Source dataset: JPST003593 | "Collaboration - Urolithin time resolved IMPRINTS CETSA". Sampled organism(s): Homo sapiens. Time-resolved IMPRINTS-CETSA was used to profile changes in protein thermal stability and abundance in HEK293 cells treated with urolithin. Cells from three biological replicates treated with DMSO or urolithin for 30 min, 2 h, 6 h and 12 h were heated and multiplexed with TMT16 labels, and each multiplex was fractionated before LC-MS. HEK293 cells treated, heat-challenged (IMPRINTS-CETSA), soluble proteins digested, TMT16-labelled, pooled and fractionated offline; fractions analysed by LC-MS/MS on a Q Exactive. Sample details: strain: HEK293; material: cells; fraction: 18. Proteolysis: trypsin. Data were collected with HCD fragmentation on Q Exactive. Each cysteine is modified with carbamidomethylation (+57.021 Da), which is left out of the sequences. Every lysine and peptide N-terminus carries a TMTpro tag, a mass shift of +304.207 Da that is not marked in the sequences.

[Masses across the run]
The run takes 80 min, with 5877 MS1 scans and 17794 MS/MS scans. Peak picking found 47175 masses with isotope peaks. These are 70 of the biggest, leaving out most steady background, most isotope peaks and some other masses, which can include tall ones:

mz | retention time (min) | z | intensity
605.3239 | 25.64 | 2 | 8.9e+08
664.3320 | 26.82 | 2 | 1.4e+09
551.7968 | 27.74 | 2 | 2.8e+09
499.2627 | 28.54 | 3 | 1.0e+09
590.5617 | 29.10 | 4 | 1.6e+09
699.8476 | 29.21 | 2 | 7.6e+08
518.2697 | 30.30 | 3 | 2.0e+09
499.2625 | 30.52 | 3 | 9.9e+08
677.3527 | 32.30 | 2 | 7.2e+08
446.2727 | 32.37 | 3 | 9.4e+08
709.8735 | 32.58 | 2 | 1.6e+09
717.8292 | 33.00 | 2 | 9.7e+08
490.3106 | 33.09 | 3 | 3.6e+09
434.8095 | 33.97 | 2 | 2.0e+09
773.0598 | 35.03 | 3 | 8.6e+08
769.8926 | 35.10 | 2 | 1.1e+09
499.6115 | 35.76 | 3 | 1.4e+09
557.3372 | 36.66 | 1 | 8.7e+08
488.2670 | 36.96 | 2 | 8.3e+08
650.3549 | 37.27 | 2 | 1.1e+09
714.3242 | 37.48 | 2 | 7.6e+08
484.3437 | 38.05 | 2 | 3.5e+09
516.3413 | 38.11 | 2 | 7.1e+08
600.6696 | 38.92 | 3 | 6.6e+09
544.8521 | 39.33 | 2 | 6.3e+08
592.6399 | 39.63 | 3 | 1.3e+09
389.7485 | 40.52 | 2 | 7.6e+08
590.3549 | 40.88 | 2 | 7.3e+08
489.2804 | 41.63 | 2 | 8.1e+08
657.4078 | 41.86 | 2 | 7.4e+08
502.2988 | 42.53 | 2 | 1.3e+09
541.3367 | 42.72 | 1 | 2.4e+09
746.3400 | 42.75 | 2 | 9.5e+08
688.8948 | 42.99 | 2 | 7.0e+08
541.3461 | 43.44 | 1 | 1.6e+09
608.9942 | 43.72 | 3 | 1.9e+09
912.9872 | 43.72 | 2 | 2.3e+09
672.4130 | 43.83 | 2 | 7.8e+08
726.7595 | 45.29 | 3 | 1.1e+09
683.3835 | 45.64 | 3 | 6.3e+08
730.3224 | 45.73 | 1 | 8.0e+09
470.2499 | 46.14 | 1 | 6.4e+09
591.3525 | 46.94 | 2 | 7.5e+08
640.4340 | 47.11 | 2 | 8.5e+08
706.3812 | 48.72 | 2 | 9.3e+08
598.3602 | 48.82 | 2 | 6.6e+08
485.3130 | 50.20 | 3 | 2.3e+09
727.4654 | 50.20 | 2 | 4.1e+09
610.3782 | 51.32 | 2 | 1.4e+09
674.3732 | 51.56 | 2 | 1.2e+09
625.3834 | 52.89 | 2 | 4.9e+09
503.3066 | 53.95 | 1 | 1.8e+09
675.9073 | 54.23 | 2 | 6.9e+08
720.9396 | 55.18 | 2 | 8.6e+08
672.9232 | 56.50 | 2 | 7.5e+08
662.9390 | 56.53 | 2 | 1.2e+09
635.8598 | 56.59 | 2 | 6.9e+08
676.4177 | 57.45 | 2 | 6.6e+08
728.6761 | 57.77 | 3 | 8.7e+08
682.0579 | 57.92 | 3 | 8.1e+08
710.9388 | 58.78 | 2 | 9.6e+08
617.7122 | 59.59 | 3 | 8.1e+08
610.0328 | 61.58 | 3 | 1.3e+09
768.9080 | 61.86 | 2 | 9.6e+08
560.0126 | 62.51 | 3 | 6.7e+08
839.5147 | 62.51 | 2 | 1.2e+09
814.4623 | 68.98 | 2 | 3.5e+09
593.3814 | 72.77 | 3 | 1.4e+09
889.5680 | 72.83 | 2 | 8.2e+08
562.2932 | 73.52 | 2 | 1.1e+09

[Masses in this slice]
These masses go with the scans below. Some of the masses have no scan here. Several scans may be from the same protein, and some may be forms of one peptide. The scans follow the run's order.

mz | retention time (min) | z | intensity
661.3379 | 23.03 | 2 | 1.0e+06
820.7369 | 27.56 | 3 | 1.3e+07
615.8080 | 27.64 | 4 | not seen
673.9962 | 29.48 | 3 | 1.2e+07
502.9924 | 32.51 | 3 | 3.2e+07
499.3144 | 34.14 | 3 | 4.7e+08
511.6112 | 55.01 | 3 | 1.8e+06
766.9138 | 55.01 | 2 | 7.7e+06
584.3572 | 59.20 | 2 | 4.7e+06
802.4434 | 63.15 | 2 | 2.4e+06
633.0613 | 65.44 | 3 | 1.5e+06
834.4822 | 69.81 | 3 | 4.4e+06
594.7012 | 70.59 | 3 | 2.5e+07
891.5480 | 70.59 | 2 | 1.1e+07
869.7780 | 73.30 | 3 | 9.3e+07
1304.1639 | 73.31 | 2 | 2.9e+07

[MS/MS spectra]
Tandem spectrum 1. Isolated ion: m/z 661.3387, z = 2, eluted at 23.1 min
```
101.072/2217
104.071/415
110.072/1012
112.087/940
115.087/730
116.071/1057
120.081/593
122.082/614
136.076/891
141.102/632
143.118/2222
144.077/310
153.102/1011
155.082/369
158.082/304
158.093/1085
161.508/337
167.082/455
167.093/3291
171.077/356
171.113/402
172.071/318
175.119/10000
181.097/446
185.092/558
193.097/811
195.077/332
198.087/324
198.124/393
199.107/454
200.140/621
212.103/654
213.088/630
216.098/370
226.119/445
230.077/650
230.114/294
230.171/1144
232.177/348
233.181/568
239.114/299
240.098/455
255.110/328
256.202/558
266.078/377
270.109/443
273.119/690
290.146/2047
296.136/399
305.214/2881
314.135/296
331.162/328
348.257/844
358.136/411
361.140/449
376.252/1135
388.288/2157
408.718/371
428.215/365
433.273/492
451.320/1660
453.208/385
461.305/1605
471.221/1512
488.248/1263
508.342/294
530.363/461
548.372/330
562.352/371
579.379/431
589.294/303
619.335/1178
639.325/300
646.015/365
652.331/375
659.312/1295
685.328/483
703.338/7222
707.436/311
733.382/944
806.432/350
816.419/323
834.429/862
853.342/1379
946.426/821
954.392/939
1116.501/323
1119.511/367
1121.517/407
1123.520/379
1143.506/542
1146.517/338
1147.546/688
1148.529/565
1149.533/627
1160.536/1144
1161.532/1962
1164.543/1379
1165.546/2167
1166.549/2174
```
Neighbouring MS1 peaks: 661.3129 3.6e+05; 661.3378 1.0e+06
Candidate peptides: {"AGADGGTPTDR": "99%"}
Source protein: Zinc finger CCCH domain-containing protein 4 (ZC3H4, Q9UPT8)
Interpreted peaks: {"175.119": "y1", "290.146": "y2", "488.248": "y4", "589.294": "y5", "703.338": "y7", "946.426": "y10", "376.252": "b1", "433.273": "b2", "619.335": "b4", "733.382": "b6", "834.429": "b7", "158.093": "y1-NH3", "273.119": "y2-NH3", "471.221": "y4-NH3", "685.328": "y7-H2O", "816.419": "b7-H2O", "348.257": "a1", "806.432": "a7", "652.331": "parent-H2O 2+", "198.087": "int(GGT-H2O)", "216.098": "int(GGT)", "230.077": "int(DGG)", "314.135": "int(PTD)", "112.087": "Imm-R-NH3", "305.214": "intact tag"}

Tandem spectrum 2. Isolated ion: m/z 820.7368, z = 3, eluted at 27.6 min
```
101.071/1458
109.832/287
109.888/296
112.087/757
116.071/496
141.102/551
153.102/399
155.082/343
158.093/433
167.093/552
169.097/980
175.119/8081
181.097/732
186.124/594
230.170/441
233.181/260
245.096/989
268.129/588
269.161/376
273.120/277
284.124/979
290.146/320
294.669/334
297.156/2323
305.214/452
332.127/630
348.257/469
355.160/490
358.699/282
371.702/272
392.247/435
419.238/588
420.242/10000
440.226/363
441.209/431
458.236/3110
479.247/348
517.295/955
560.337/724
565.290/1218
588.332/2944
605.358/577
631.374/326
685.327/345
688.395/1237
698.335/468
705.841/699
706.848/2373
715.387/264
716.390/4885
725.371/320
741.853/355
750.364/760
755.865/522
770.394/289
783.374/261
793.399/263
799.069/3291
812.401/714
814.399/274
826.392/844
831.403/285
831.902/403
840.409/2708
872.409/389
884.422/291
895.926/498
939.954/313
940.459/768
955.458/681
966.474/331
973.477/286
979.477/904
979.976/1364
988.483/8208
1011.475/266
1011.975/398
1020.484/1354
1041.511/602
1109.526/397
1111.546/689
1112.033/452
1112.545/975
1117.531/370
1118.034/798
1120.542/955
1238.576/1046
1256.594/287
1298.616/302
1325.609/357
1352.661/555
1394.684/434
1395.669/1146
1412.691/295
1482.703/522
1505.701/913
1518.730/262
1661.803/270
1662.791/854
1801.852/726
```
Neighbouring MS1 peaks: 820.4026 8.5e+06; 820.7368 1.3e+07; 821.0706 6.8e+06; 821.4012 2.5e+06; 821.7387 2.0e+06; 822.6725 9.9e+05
Candidate peptides: {"DPAQPM(ox)SPGEATQSGARPADR with an M+1 precursor": "99%"}
Source protein: Myb-binding protein 1A (MYBBP1A, Q9BQG0)
Interpreted peaks: {"175.119": "y1", "290.146": "y2", "181.097": "y3 2+", "458.236": "y4", "371.702": "y7 2+", "479.247": "y9 2+", "565.290": "y11 2+", "1412.691": "y14", "706.848": "y14 2+", "750.364": "y15 2+", "872.409": "y17 2+", "1020.484": "y20 2+", "420.242": "b1", "517.295": "b2", "588.332": "b3", "716.390": "b4", "158.093": "y1-NH3", "273.120": "y2-NH3", "440.226": "y4-H2O", "441.209": "y4-NH3", "725.371": "y7-NH3", "812.401": "y8-NH3", "940.459": "y9-NH3", "1041.511": "y10-NH3", "1112.545": "y11-NH3", "1298.616": "y13-NH3", "1394.684": "y14-H2O", "1395.669": "y14-NH3", "698.335": "y14-NH3 2+", "1482.703": "y15-NH3", "741.853": "y15-NH3 2+", "840.409": "y17-CH4SO 2+", "988.483": "y20-CH4SO 2+", "1011.475": "y20-H2O 2+", "1011.975": "y20-NH3 2+", "392.247": "a1", "560.337": "a3", "688.395": "a4", "799.069": "parent-CH4SO 3+", "814.399": "parent-H2O 3+", "141.102": "int(PA-CO)", "155.082": "int(PG)", "169.097": "int(PA)", "245.096": "int(PM(ox))", "284.124": "int(PGE)", "297.156": "int(PAQ)", "332.127": "int(PM(ox)S)", "355.160": "int(PGEA)", "101.071": "Imm-Q", "112.087": "Imm-R-NH3", "305.214": "intact tag"}

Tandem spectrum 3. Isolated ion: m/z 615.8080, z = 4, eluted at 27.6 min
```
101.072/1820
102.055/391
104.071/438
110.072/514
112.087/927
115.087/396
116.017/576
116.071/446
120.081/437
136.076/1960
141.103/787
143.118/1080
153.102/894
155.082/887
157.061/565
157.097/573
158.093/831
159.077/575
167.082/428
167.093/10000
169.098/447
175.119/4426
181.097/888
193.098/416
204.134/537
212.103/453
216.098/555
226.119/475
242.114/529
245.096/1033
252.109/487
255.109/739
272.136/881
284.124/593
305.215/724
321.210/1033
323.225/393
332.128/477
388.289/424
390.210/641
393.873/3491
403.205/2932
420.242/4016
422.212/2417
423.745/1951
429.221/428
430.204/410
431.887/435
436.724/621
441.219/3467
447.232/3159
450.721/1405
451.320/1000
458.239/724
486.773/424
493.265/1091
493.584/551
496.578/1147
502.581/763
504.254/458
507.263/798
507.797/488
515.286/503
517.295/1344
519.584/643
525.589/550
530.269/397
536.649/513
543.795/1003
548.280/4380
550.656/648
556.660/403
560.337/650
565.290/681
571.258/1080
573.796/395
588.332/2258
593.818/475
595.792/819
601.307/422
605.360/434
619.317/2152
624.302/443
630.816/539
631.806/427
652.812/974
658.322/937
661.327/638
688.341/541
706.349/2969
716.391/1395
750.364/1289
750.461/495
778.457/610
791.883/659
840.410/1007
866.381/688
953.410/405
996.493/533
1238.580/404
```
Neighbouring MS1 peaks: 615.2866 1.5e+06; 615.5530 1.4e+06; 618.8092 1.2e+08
Candidate peptides: {"DPAQPM(ox)SPGEATQSGARPADR with an M+1 precursor": "90%"}
Source protein: Myb-binding protein 1A (MYBBP1A, Q9BQG0)
Interpreted peaks: {"175.119": "y1", "181.097": "y3 2+", "458.239": "y4", "565.290": "y11 2+", "658.322": "y13 2+", "750.364": "y15 2+", "420.242": "b1", "517.295": "b2", "588.332": "b3", "716.391": "b4", "158.093": "y1-NH3", "272.136": "y2-H2O", "560.337": "a3", "101.072": "Imm-Q", "102.055": "Imm-E", "112.087": "Imm-R-NH3", "305.215": "intact tag"}

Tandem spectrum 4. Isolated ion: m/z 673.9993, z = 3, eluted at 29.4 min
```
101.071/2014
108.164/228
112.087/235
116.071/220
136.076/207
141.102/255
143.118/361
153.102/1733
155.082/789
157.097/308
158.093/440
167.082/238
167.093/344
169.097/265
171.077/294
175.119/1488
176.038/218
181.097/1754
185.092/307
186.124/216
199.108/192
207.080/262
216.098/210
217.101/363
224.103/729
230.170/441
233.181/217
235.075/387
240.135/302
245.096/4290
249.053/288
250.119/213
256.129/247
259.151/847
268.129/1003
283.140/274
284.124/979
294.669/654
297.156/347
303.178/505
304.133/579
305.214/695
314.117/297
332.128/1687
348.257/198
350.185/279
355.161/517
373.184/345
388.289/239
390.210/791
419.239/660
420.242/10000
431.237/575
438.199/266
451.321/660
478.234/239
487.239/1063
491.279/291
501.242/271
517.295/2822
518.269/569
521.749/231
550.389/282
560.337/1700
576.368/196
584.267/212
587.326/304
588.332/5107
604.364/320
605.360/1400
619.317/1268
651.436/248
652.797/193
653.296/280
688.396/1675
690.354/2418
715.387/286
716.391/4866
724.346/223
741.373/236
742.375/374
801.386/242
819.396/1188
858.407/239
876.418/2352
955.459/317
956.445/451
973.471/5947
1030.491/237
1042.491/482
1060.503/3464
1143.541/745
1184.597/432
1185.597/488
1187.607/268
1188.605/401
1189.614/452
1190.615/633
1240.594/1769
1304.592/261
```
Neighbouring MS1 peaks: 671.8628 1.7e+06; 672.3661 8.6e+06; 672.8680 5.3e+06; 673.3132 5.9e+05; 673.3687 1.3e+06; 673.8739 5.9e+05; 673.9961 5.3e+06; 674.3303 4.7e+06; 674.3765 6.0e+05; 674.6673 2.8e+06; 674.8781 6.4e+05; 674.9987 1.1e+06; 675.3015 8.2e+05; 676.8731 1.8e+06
Candidate peptides: {"DPAQPM(ox)SPGEATQSGAR": "99%"}
Source protein: Myb-binding protein 1A (MYBBP1A, Q9BQG0)
Interpreted peaks: {"175.119": "y1", "303.178": "y3", "390.210": "y4", "518.269": "y5", "619.317": "y6", "690.354": "y7", "819.396": "y8", "876.418": "y9", "973.471": "y10", "487.239": "y10 2+", "1060.503": "y11", "1304.592": "y13", "652.797": "y13 2+", "420.242": "b1", "517.295": "b2", "588.332": "b3", "716.391": "b4", "158.093": "y1-NH3", "373.184": "y4-NH3", "501.242": "y5-NH3", "801.386": "y8-H2O", "858.407": "y9-H2O", "955.459": "y10-H2O", "956.445": "y10-NH3", "478.234": "y10-H2O 2+", "1042.491": "y11-H2O", "521.749": "y11-H2O 2+", "1143.541": "y12-CH4SO", "1240.594": "y13-CH4SO", "1030.491": "b7-NH3", "560.337": "a3", "688.396": "a4", "141.102": "int(PA-CO)", "155.082": "int(PG)", "157.097": "int(SP-CO)", "167.082": "int(SP-H2O)", "169.097": "int(PA)", "185.092": "int(SP)", "207.080": "int(M(ox)S-CO)", "216.098": "int(QS)", "217.101": "int(PM(ox)-CO)", "235.075": "int(M(ox)S)", "245.096": "int(PM(ox))", "284.124": "int(PGE)", "297.156": "int(PAQ)", "314.117": "int(PM(ox)S-H2O)", "332.128": "int(PM(ox)S)", "355.161": "int(PGEA)", "584.267": "int(PGEATQ)", "101.071": "Imm-Q", "112.087": "Imm-R-NH3", "305.214": "intact tag", "653.296": "y13 2+ isotope"}

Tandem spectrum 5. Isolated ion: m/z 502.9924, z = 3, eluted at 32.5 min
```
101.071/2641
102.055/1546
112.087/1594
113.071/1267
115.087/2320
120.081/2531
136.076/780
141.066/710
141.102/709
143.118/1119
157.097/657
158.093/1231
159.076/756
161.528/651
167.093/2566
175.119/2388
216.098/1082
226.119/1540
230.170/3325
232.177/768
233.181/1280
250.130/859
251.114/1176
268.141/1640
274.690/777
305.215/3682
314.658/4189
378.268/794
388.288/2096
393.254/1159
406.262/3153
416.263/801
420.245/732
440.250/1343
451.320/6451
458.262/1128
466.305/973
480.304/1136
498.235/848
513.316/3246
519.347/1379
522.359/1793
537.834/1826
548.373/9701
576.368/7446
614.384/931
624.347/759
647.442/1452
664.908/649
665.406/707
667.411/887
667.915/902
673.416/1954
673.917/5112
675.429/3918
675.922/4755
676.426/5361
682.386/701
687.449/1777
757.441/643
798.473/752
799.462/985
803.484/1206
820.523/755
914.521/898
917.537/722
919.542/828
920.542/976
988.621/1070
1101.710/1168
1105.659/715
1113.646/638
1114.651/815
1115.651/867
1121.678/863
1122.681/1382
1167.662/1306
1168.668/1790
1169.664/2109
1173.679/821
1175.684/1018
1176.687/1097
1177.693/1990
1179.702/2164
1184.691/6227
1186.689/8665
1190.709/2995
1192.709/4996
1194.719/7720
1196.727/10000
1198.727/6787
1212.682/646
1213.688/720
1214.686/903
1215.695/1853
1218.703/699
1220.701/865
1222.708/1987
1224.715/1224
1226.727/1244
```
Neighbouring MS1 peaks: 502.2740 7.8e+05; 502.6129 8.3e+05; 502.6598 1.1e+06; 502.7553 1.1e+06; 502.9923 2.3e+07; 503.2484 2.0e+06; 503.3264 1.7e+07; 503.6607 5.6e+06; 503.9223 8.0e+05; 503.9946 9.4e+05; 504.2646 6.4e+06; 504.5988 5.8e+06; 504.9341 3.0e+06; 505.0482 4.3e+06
Candidate peptides: {"TLGVQRPK": "99%"}
Source protein: Myb-binding protein 1A (MYBBP1A, Q9BQG0)
Interpreted peaks: {"451.320": "y1", "548.373": "y2", "274.690": "y2 2+", "466.305": "y5 2+", "988.621": "y6", "1101.710": "y7", "406.262": "b1", "519.347": "b2", "576.368": "b3", "480.304": "b6 2+", "687.449": "y3-NH3", "378.268": "a1", "101.071": "Imm-Q", "112.087": "Imm-R-NH3", "305.215": "intact tag"}

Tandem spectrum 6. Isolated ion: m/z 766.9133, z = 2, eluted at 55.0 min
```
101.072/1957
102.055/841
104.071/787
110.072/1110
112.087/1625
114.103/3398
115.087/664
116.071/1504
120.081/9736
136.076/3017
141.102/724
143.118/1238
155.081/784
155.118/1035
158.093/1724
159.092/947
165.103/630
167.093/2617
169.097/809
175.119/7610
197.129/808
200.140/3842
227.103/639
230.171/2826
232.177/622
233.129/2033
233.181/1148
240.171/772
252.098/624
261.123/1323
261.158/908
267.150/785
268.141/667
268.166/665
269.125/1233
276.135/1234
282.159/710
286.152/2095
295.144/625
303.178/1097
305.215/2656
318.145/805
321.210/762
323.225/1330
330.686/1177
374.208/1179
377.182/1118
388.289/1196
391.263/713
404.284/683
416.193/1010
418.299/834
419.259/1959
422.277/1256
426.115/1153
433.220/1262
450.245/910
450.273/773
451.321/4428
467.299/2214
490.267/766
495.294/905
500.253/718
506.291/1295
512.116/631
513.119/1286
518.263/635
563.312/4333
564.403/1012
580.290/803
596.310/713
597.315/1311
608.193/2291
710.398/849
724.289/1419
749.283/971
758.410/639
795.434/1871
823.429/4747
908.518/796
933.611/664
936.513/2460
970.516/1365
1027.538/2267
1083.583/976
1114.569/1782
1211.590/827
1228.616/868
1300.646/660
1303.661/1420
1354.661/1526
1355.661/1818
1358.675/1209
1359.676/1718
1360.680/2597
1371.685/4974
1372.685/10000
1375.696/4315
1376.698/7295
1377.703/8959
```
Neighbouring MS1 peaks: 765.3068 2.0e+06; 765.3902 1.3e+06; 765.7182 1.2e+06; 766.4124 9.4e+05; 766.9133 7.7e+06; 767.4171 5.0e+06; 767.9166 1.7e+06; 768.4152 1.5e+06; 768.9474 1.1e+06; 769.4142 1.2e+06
Candidate peptides: {"NSGPYLFFQR": "99%"}
Source protein: PAX3- and PAX7-binding protein 1 (PAXBP1, Q9Y5B6)
Interpreted peaks: {"175.119": "y1", "303.178": "y2", "450.245": "y3", "597.315": "y4", "710.398": "y5", "970.516": "y7", "1027.538": "y8", "1114.569": "y9", "419.259": "b1", "506.291": "b2", "563.312": "b3", "823.429": "b5", "936.513": "b6", "1083.583": "b7", "158.093": "y1-NH3", "286.152": "y2-NH3", "433.220": "y3-NH3", "580.290": "y4-NH3", "391.263": "a1", "795.434": "a5", "908.518": "a6", "318.145": "int(GPY)", "374.208": "int(PYL)", "101.072": "Imm-Q", "112.087": "Imm-R-NH3", "120.081": "Imm-F", "136.076": "Imm-Y", "305.215": "intact tag"}

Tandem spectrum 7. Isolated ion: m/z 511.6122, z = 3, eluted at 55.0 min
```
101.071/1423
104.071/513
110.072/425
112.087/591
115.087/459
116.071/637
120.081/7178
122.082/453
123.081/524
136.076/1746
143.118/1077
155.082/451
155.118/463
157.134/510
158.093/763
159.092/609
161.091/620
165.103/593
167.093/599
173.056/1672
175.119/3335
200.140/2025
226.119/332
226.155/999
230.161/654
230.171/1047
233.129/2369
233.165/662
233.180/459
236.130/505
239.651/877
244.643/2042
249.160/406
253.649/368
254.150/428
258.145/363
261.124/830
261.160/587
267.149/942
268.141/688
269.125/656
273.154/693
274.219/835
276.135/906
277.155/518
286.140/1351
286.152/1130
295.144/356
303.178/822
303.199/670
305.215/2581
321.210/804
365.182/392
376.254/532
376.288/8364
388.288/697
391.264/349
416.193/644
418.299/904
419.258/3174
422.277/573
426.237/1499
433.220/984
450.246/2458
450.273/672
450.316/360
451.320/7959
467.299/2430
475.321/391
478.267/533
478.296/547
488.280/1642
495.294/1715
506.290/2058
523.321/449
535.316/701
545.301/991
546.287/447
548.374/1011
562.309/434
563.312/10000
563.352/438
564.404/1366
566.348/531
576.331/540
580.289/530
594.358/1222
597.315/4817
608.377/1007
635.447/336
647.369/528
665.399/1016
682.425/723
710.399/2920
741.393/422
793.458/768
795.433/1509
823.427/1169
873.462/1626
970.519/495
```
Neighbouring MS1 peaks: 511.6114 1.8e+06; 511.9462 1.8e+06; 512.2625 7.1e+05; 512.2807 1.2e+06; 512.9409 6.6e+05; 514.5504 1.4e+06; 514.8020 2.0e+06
The same neutral mass as scan 6, in a different charge state and at about the same time. Recurring here: that scan's b3, b5, y1, y2, y3, y4, y5 and y7.
Candidate peptides: {"NSGPYLFFQR": "99%"}
Source protein: PAX3- and PAX7-binding protein 1 (PAXBP1, Q9Y5B6)
Interpreted peaks: {"175.119": "y1", "303.178": "y2", "450.246": "y3", "597.315": "y4", "710.399": "y5", "873.462": "y6", "970.519": "y7", "419.258": "b1", "506.290": "b2", "563.312": "b3", "823.427": "b5", "158.093": "y1-NH3", "286.152": "y2-NH3", "433.220": "y3-NH3", "580.289": "y4-NH3", "488.280": "b2-H2O", "545.301": "b3-H2O", "546.287": "b3-NH3", "391.264": "a1", "478.296": "a2", "535.316": "a3", "795.433": "a5", "101.071": "Imm-Q", "112.087": "Imm-R-NH3", "120.081": "Imm-F", "136.076": "Imm-Y", "305.215": "intact tag"}

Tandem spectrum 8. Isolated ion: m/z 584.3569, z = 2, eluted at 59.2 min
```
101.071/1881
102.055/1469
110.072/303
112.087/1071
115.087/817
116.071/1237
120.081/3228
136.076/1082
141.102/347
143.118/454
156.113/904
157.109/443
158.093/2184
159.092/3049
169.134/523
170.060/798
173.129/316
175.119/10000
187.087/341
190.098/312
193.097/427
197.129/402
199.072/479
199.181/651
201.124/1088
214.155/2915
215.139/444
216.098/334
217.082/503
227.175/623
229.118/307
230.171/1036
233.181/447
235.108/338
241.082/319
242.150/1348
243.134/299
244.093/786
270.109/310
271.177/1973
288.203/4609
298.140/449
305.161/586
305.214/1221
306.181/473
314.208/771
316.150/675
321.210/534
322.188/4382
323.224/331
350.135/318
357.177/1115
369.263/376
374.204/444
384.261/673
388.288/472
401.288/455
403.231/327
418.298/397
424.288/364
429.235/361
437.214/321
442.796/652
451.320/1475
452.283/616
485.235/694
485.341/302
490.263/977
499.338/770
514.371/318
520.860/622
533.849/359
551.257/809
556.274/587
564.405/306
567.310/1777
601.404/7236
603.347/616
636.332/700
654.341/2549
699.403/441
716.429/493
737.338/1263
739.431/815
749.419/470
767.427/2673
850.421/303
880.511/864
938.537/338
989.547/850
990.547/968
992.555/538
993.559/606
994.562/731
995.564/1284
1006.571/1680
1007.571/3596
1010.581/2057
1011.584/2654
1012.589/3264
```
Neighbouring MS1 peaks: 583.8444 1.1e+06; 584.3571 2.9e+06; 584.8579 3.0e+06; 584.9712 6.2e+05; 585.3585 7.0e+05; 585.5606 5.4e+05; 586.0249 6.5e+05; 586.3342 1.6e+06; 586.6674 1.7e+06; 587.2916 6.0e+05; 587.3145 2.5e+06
Candidate peptides: {"FDSLLLR": "99%"}
Source protein: Zinc finger CCCH-type with G patch domain-containing protein (ZGPAT, Q8N5A5)
Interpreted peaks: {"175.119": "y1", "288.203": "y2", "401.288": "y3", "514.371": "y4", "601.404": "y5", "716.429": "y6", "452.283": "b1", "567.310": "b2", "654.341": "b3", "767.427": "b4", "880.511": "b5", "157.109": "y1-H2O", "158.093": "y1-NH3", "271.177": "y2-NH3", "384.261": "y3-NH3", "699.403": "y6-NH3", "636.332": "b3-H2O", "749.419": "b4-H2O", "424.288": "a1", "739.431": "a4", "298.140": "int(DSL-H2O)", "314.208": "int(SLL)", "316.150": "int(DSL)", "429.235": "int(DSLL)", "112.087": "Imm-R-NH3", "120.081": "Imm-F", "305.214": "intact tag"}

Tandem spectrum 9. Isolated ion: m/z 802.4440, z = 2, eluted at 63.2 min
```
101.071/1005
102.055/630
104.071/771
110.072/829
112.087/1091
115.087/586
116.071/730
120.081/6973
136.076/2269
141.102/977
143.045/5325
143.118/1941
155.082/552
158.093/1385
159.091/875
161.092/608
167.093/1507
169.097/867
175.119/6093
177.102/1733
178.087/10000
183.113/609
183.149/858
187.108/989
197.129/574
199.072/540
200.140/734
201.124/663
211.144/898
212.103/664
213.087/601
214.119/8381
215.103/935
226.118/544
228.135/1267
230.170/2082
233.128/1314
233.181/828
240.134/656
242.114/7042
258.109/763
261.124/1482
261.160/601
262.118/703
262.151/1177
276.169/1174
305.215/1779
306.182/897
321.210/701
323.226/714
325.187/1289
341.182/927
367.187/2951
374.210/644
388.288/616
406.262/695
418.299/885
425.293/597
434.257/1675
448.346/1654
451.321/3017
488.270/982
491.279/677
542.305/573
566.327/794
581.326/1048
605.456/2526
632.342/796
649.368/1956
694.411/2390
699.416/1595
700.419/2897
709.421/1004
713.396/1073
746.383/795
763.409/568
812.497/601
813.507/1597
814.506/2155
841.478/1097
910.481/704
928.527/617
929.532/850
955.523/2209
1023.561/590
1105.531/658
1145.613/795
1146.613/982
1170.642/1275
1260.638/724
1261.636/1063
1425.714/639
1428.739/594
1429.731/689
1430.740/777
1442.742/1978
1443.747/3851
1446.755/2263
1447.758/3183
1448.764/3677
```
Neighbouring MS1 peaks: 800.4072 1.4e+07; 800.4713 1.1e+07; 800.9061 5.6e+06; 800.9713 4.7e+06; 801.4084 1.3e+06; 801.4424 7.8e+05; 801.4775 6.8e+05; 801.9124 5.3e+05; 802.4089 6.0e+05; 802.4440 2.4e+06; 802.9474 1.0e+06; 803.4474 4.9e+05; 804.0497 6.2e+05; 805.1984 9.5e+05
Candidate peptides: {"EFLFNPYLTR": "99%"}
Source protein: Homeobox protein Hox-C8 (HOXC8, P31273) (or a close relative)
Interpreted peaks: {"175.119": "y1", "276.169": "y2", "649.368": "y5", "325.187": "y5 2+", "763.409": "y6", "910.481": "y7", "1023.561": "y8", "1170.642": "y9", "434.257": "b1", "581.326": "b2", "694.411": "b3", "841.478": "b4", "955.523": "b5", "158.093": "y1-NH3", "632.342": "y5-NH3", "746.383": "y6-NH3", "406.262": "a1", "374.210": "int(PYL)", "102.055": "Imm-E", "112.087": "Imm-R-NH3", "120.081": "Imm-F", "136.076": "Imm-Y", "305.215": "intact tag"}

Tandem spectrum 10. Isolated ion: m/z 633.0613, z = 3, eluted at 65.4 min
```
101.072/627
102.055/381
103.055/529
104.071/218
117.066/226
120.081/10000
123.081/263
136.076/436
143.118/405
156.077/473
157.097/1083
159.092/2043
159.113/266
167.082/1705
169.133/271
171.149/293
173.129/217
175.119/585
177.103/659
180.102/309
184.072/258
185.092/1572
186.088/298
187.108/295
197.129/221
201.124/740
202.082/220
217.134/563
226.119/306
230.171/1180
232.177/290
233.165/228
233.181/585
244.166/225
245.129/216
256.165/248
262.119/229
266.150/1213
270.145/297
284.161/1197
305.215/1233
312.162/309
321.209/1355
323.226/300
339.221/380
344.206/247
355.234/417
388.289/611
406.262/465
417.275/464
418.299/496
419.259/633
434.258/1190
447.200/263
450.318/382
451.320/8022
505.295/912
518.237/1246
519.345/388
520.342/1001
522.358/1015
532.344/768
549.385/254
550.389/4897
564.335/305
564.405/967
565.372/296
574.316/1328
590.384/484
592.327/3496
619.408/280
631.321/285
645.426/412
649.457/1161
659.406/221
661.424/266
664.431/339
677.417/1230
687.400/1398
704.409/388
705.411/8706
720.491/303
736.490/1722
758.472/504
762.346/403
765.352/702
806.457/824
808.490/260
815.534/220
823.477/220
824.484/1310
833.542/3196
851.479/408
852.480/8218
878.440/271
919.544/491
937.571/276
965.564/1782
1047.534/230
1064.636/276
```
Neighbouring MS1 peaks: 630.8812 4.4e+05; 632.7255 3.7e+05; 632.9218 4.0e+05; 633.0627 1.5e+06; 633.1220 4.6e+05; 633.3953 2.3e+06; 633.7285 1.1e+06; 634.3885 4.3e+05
Candidate peptides: {"EASLFIVPSVVK": "99%"}
Source protein: Krev interaction trapped protein 1 (KRIT1, O00522)
Interpreted peaks: {"451.320": "y1", "550.389": "y2", "649.457": "y3", "736.490": "y4", "833.542": "y5", "417.275": "y5 2+", "434.258": "b1", "505.295": "b2", "592.327": "b3", "705.411": "b4", "852.480": "b5", "965.564": "b6", "1064.636": "b7", "815.534": "y5-H2O", "574.316": "b3-H2O", "687.400": "b4-H2O", "406.262": "a1", "564.335": "a3", "677.417": "a4", "824.484": "a5", "937.571": "a6", "157.097": "int(PS-CO)", "159.113": "int(SV-CO)", "167.082": "int(PS-H2O)", "169.133": "int(VP-CO)", "173.129": "int(SL-CO)", "185.092": "int(PS)", "187.108": "int(SV)", "197.129": "int(VP)", "201.124": "int(SL)", "266.150": "int(VPS-H2O)", "284.161": "int(VPS)", "102.055": "Imm-E", "120.081": "Imm-F", "305.215": "intact tag"}

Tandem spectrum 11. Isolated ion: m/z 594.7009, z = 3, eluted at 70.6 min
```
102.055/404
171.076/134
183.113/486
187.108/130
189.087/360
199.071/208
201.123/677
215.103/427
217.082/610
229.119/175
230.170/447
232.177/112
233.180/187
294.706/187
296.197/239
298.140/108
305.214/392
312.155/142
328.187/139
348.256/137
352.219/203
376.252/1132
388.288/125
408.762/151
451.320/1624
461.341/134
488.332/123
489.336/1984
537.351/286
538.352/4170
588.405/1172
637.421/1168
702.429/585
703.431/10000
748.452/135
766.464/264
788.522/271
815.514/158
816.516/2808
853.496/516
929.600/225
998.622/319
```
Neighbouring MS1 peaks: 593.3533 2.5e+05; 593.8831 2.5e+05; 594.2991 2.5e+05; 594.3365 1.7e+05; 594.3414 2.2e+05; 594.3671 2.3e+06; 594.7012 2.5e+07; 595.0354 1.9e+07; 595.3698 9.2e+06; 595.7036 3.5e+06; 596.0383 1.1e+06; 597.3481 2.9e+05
Candidate peptides: {"ALVDILSEVSK": "99%"}
Source protein: Myb-binding protein 1A (MYBBP1A, Q9BQG0)
Interpreted peaks: {"451.320": "y1", "538.352": "y2", "637.421": "y3", "766.464": "y4", "853.496": "y5", "376.252": "b1", "489.336": "b2", "588.405": "b3", "703.431": "b4", "816.516": "b5", "929.600": "b6", "748.452": "y4-H2O", "998.622": "b7-H2O", "348.256": "a1", "461.341": "a2", "788.522": "a5", "183.113": "int(LS-H2O)", "187.108": "int(VS)", "189.087": "int(SE-CO)", "199.071": "int(SE-H2O)", "201.123": "int(LS)", "215.103": "int(VD)", "217.082": "int(SE)", "229.119": "int(DI)", "328.187": "int(LVD)", "102.055": "Imm-E", "305.214": "intact tag"}

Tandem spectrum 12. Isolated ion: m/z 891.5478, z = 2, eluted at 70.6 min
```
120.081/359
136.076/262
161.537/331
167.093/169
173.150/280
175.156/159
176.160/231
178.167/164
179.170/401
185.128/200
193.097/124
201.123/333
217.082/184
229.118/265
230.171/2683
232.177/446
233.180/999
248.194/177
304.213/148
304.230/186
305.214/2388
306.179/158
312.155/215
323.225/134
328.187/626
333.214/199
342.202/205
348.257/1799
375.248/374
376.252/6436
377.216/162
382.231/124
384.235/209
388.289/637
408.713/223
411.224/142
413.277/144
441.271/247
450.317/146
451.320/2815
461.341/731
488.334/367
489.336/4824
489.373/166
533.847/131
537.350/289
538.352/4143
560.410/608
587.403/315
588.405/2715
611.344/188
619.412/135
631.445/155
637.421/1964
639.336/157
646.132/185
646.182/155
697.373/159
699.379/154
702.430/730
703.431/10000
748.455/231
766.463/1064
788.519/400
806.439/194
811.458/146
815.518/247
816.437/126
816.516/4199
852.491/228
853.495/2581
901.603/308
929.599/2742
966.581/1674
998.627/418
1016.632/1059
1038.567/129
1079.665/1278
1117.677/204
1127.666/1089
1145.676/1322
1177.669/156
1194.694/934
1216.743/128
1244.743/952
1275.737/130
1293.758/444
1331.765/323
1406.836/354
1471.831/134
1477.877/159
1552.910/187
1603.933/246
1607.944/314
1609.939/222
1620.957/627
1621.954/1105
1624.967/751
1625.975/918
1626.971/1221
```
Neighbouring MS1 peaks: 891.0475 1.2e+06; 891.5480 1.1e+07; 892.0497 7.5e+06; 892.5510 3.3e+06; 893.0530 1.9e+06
The same neutral mass as scan 11, in a different charge state and at about the same time. Shared peaks include scan 11's b4, b5, b6, y1, y2, y3, y4 and y5.
Candidate peptides: {"ALVDILSEVSK": "99%"}
Source protein: Myb-binding protein 1A (MYBBP1A, Q9BQG0)
Interpreted peaks: {"451.320": "y1", "538.352": "y2", "637.421": "y3", "766.463": "y4", "853.495": "y5", "966.581": "y6", "1079.665": "y7", "1194.694": "y8", "1293.758": "y9", "1406.836": "y10", "376.252": "b1", "489.336": "b2", "588.405": "b3", "703.431": "b4", "816.516": "b5", "929.599": "b6", "1016.632": "b7", "1145.676": "b8", "1244.743": "b9", "1331.765": "b10", "619.412": "y3-H2O", "748.455": "y4-H2O", "1177.669": "y8-NH3", "998.627": "b7-H2O", "1127.666": "b8-H2O", "348.257": "a1", "461.341": "a2", "560.410": "a3", "788.519": "a5", "901.603": "a6", "1117.677": "a8", "1216.743": "a9", "201.123": "int(LS)", "217.082": "int(SE)", "229.118": "int(DI)", "328.187": "int(LVD)", "342.202": "int(DIL)", "441.271": "int(LVDI)", "305.214": "intact tag"}

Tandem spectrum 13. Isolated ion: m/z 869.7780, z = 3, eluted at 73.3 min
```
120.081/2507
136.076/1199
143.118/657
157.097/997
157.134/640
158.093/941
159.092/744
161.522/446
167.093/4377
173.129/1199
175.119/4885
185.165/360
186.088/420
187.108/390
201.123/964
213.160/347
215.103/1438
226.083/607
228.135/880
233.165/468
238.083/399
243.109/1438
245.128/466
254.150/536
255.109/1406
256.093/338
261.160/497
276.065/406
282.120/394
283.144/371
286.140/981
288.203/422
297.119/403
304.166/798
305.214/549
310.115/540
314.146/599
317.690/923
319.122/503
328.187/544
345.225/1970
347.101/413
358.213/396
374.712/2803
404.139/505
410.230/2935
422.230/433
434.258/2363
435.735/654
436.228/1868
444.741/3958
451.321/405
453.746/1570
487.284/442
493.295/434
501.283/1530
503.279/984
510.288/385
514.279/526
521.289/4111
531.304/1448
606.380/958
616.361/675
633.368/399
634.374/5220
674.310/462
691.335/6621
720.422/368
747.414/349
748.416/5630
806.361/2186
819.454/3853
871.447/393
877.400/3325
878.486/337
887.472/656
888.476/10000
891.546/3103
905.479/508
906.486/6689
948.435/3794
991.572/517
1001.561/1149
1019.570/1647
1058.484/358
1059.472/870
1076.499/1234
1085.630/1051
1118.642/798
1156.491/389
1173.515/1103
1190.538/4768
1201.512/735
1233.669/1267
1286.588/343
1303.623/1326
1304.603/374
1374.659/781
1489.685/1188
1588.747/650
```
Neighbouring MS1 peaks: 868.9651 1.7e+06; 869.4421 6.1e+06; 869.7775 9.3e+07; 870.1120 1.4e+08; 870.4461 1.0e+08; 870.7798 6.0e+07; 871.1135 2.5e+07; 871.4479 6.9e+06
Candidate peptides: {"ESLNASIVDAINQAADCWGIR": "99%"}
Source protein: Stomatin-like protein 2, mitochondrial (STOML2, Q9UJZ1)
Interpreted peaks: {"175.119": "y1", "288.203": "y2", "345.225": "y3", "531.304": "y4", "691.335": "y5", "806.361": "y6", "877.400": "y7", "948.435": "y8", "1076.499": "y9", "1190.538": "y10", "1303.623": "y11", "1374.659": "y12", "1489.685": "y13", "1588.747": "y14", "434.258": "b1", "521.289": "b2", "634.374": "b3", "748.416": "b4", "819.454": "b5", "906.486": "b6", "1019.570": "b7", "1118.642": "b8", "1233.669": "b9", "158.093": "y1-NH3", "514.279": "y4-NH3", "674.310": "y5-NH3", "1058.484": "y9-H2O", "1059.472": "y9-NH3", "1173.515": "y10-NH3", "1286.588": "y11-NH3", "503.279": "b2-H2O", "616.361": "b3-H2O", "888.476": "b6-H2O", "1001.561": "b7-H2O", "493.295": "a2", "606.380": "a3", "720.422": "a4", "878.486": "a6", "991.572": "a7", "173.129": "int(SL-CO)", "185.165": "int(IV-CO)", "186.088": "int(NA)", "187.108": "int(VD-CO)", "201.123": "int(SL)", "213.160": "int(IV)", "215.103": "int(VD)", "228.135": "int(LN)", "243.109": "int(NQ)", "276.065": "int(DC)", "286.140": "int(VDA)", "314.146": "int(NQA)", "328.187": "int(IVD)", "347.101": "int(ADC)", "404.139": "int(CWG)", "159.092": "Imm-W", "305.214": "intact tag"}

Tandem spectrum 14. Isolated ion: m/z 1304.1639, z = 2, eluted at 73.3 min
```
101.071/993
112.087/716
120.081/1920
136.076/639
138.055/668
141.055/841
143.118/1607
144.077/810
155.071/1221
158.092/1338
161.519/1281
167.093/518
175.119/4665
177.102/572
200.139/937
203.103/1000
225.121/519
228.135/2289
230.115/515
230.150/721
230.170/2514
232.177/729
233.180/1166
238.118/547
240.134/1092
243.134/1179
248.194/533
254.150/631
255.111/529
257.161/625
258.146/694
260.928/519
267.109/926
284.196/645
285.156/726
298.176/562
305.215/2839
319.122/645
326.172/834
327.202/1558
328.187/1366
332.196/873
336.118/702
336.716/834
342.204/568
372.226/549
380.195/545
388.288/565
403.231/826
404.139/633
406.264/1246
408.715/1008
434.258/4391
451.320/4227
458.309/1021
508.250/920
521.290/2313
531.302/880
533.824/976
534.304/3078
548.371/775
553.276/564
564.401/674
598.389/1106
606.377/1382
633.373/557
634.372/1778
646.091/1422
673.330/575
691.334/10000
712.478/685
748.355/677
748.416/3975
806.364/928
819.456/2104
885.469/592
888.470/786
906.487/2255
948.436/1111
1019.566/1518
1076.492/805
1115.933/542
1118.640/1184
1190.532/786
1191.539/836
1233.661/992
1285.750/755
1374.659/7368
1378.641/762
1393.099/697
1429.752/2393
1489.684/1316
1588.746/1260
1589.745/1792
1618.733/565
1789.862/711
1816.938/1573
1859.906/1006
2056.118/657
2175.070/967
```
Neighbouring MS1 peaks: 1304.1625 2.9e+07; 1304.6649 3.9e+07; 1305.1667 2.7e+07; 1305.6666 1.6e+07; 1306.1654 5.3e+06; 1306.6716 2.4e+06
Same neutral mass as scan 13, at another charge and at about the same time. The peaks in common include that scan's y5, y6, y8, y9, y10, y12, y13 and y14.
Candidate peptides: {"ESLNASIVDAINQAADCWGIR": "99%"}
Source protein: Stomatin-like protein 2, mitochondrial (STOML2, Q9UJZ1)
Interpreted peaks: {"175.119": "y1", "531.302": "y4", "691.334": "y5", "806.364": "y6", "948.436": "y8", "1076.492": "y9", "1190.532": "y10", "1374.659": "y12", "1489.684": "y13", "1588.746": "y14", "1859.906": "y17", "434.258": "b1", "521.290": "b2", "634.372": "b3", "748.416": "b4", "819.456": "b5", "906.487": "b6", "1019.566": "b7", "1118.640": "b8", "1233.661": "b9", "158.092": "y1-NH3", "888.470": "b6-H2O", "406.264": "a1", "606.377": "a3", "200.139": "int(LN-CO)", "228.135": "int(LN)", "328.187": "int(IVD)", "404.139": "int(CWG)", "101.071": "Imm-Q", "112.087": "Imm-R-NH3", "305.215": "intact tag", "1191.539": "y10 isotope", "1589.745": "y14 isotope"}

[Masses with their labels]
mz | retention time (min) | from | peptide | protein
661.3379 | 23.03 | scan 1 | AGADGGTPTDR | ZC3H4
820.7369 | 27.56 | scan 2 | DPAQPM(ox)SPGEATQSGARPADR with an M+1 precursor | MYBBP1A
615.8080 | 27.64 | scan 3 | DPAQPM(ox)SPGEATQSGARPADR with an M+1 precursor | MYBBP1A
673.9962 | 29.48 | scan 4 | DPAQPM(ox)SPGEATQSGAR | MYBBP1A
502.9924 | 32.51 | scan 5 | TLGVQRPK | MYBBP1A
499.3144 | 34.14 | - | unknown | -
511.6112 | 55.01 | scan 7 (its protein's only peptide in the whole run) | NSGPYLFFQR | PAXBP1 (rests on one peptide)
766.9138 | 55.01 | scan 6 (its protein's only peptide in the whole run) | NSGPYLFFQR | PAXBP1 (rests on one peptide)
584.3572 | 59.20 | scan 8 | FDSLLLR | ZGPAT
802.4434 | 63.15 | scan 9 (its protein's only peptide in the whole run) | EFLFNPYLTR | HOXC8 (or a close relative) (rests on one peptide)
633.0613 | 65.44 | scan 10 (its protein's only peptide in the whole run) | EASLFIVPSVVK | KRIT1 (rests on one peptide)
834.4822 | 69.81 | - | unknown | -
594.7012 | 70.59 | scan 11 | ALVDILSEVSK | MYBBP1A
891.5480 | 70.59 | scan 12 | ALVDILSEVSK | MYBBP1A
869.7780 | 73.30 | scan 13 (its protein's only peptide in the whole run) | ESLNASIVDAINQAADCWGIR | STOML2 (rests on one peptide)
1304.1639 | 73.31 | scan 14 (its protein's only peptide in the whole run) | ESLNASIVDAINQAADCWGIR | STOML2 (rests on one peptide)

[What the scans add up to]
- Scans 2, 3, 4, 5, 11 and 12: 4 peptides of Myb-binding protein 1A (MYBBP1A, Q9BQG0). These scans cover residues 5-25, 180-190 and 1141-1148 of its 1328 residues.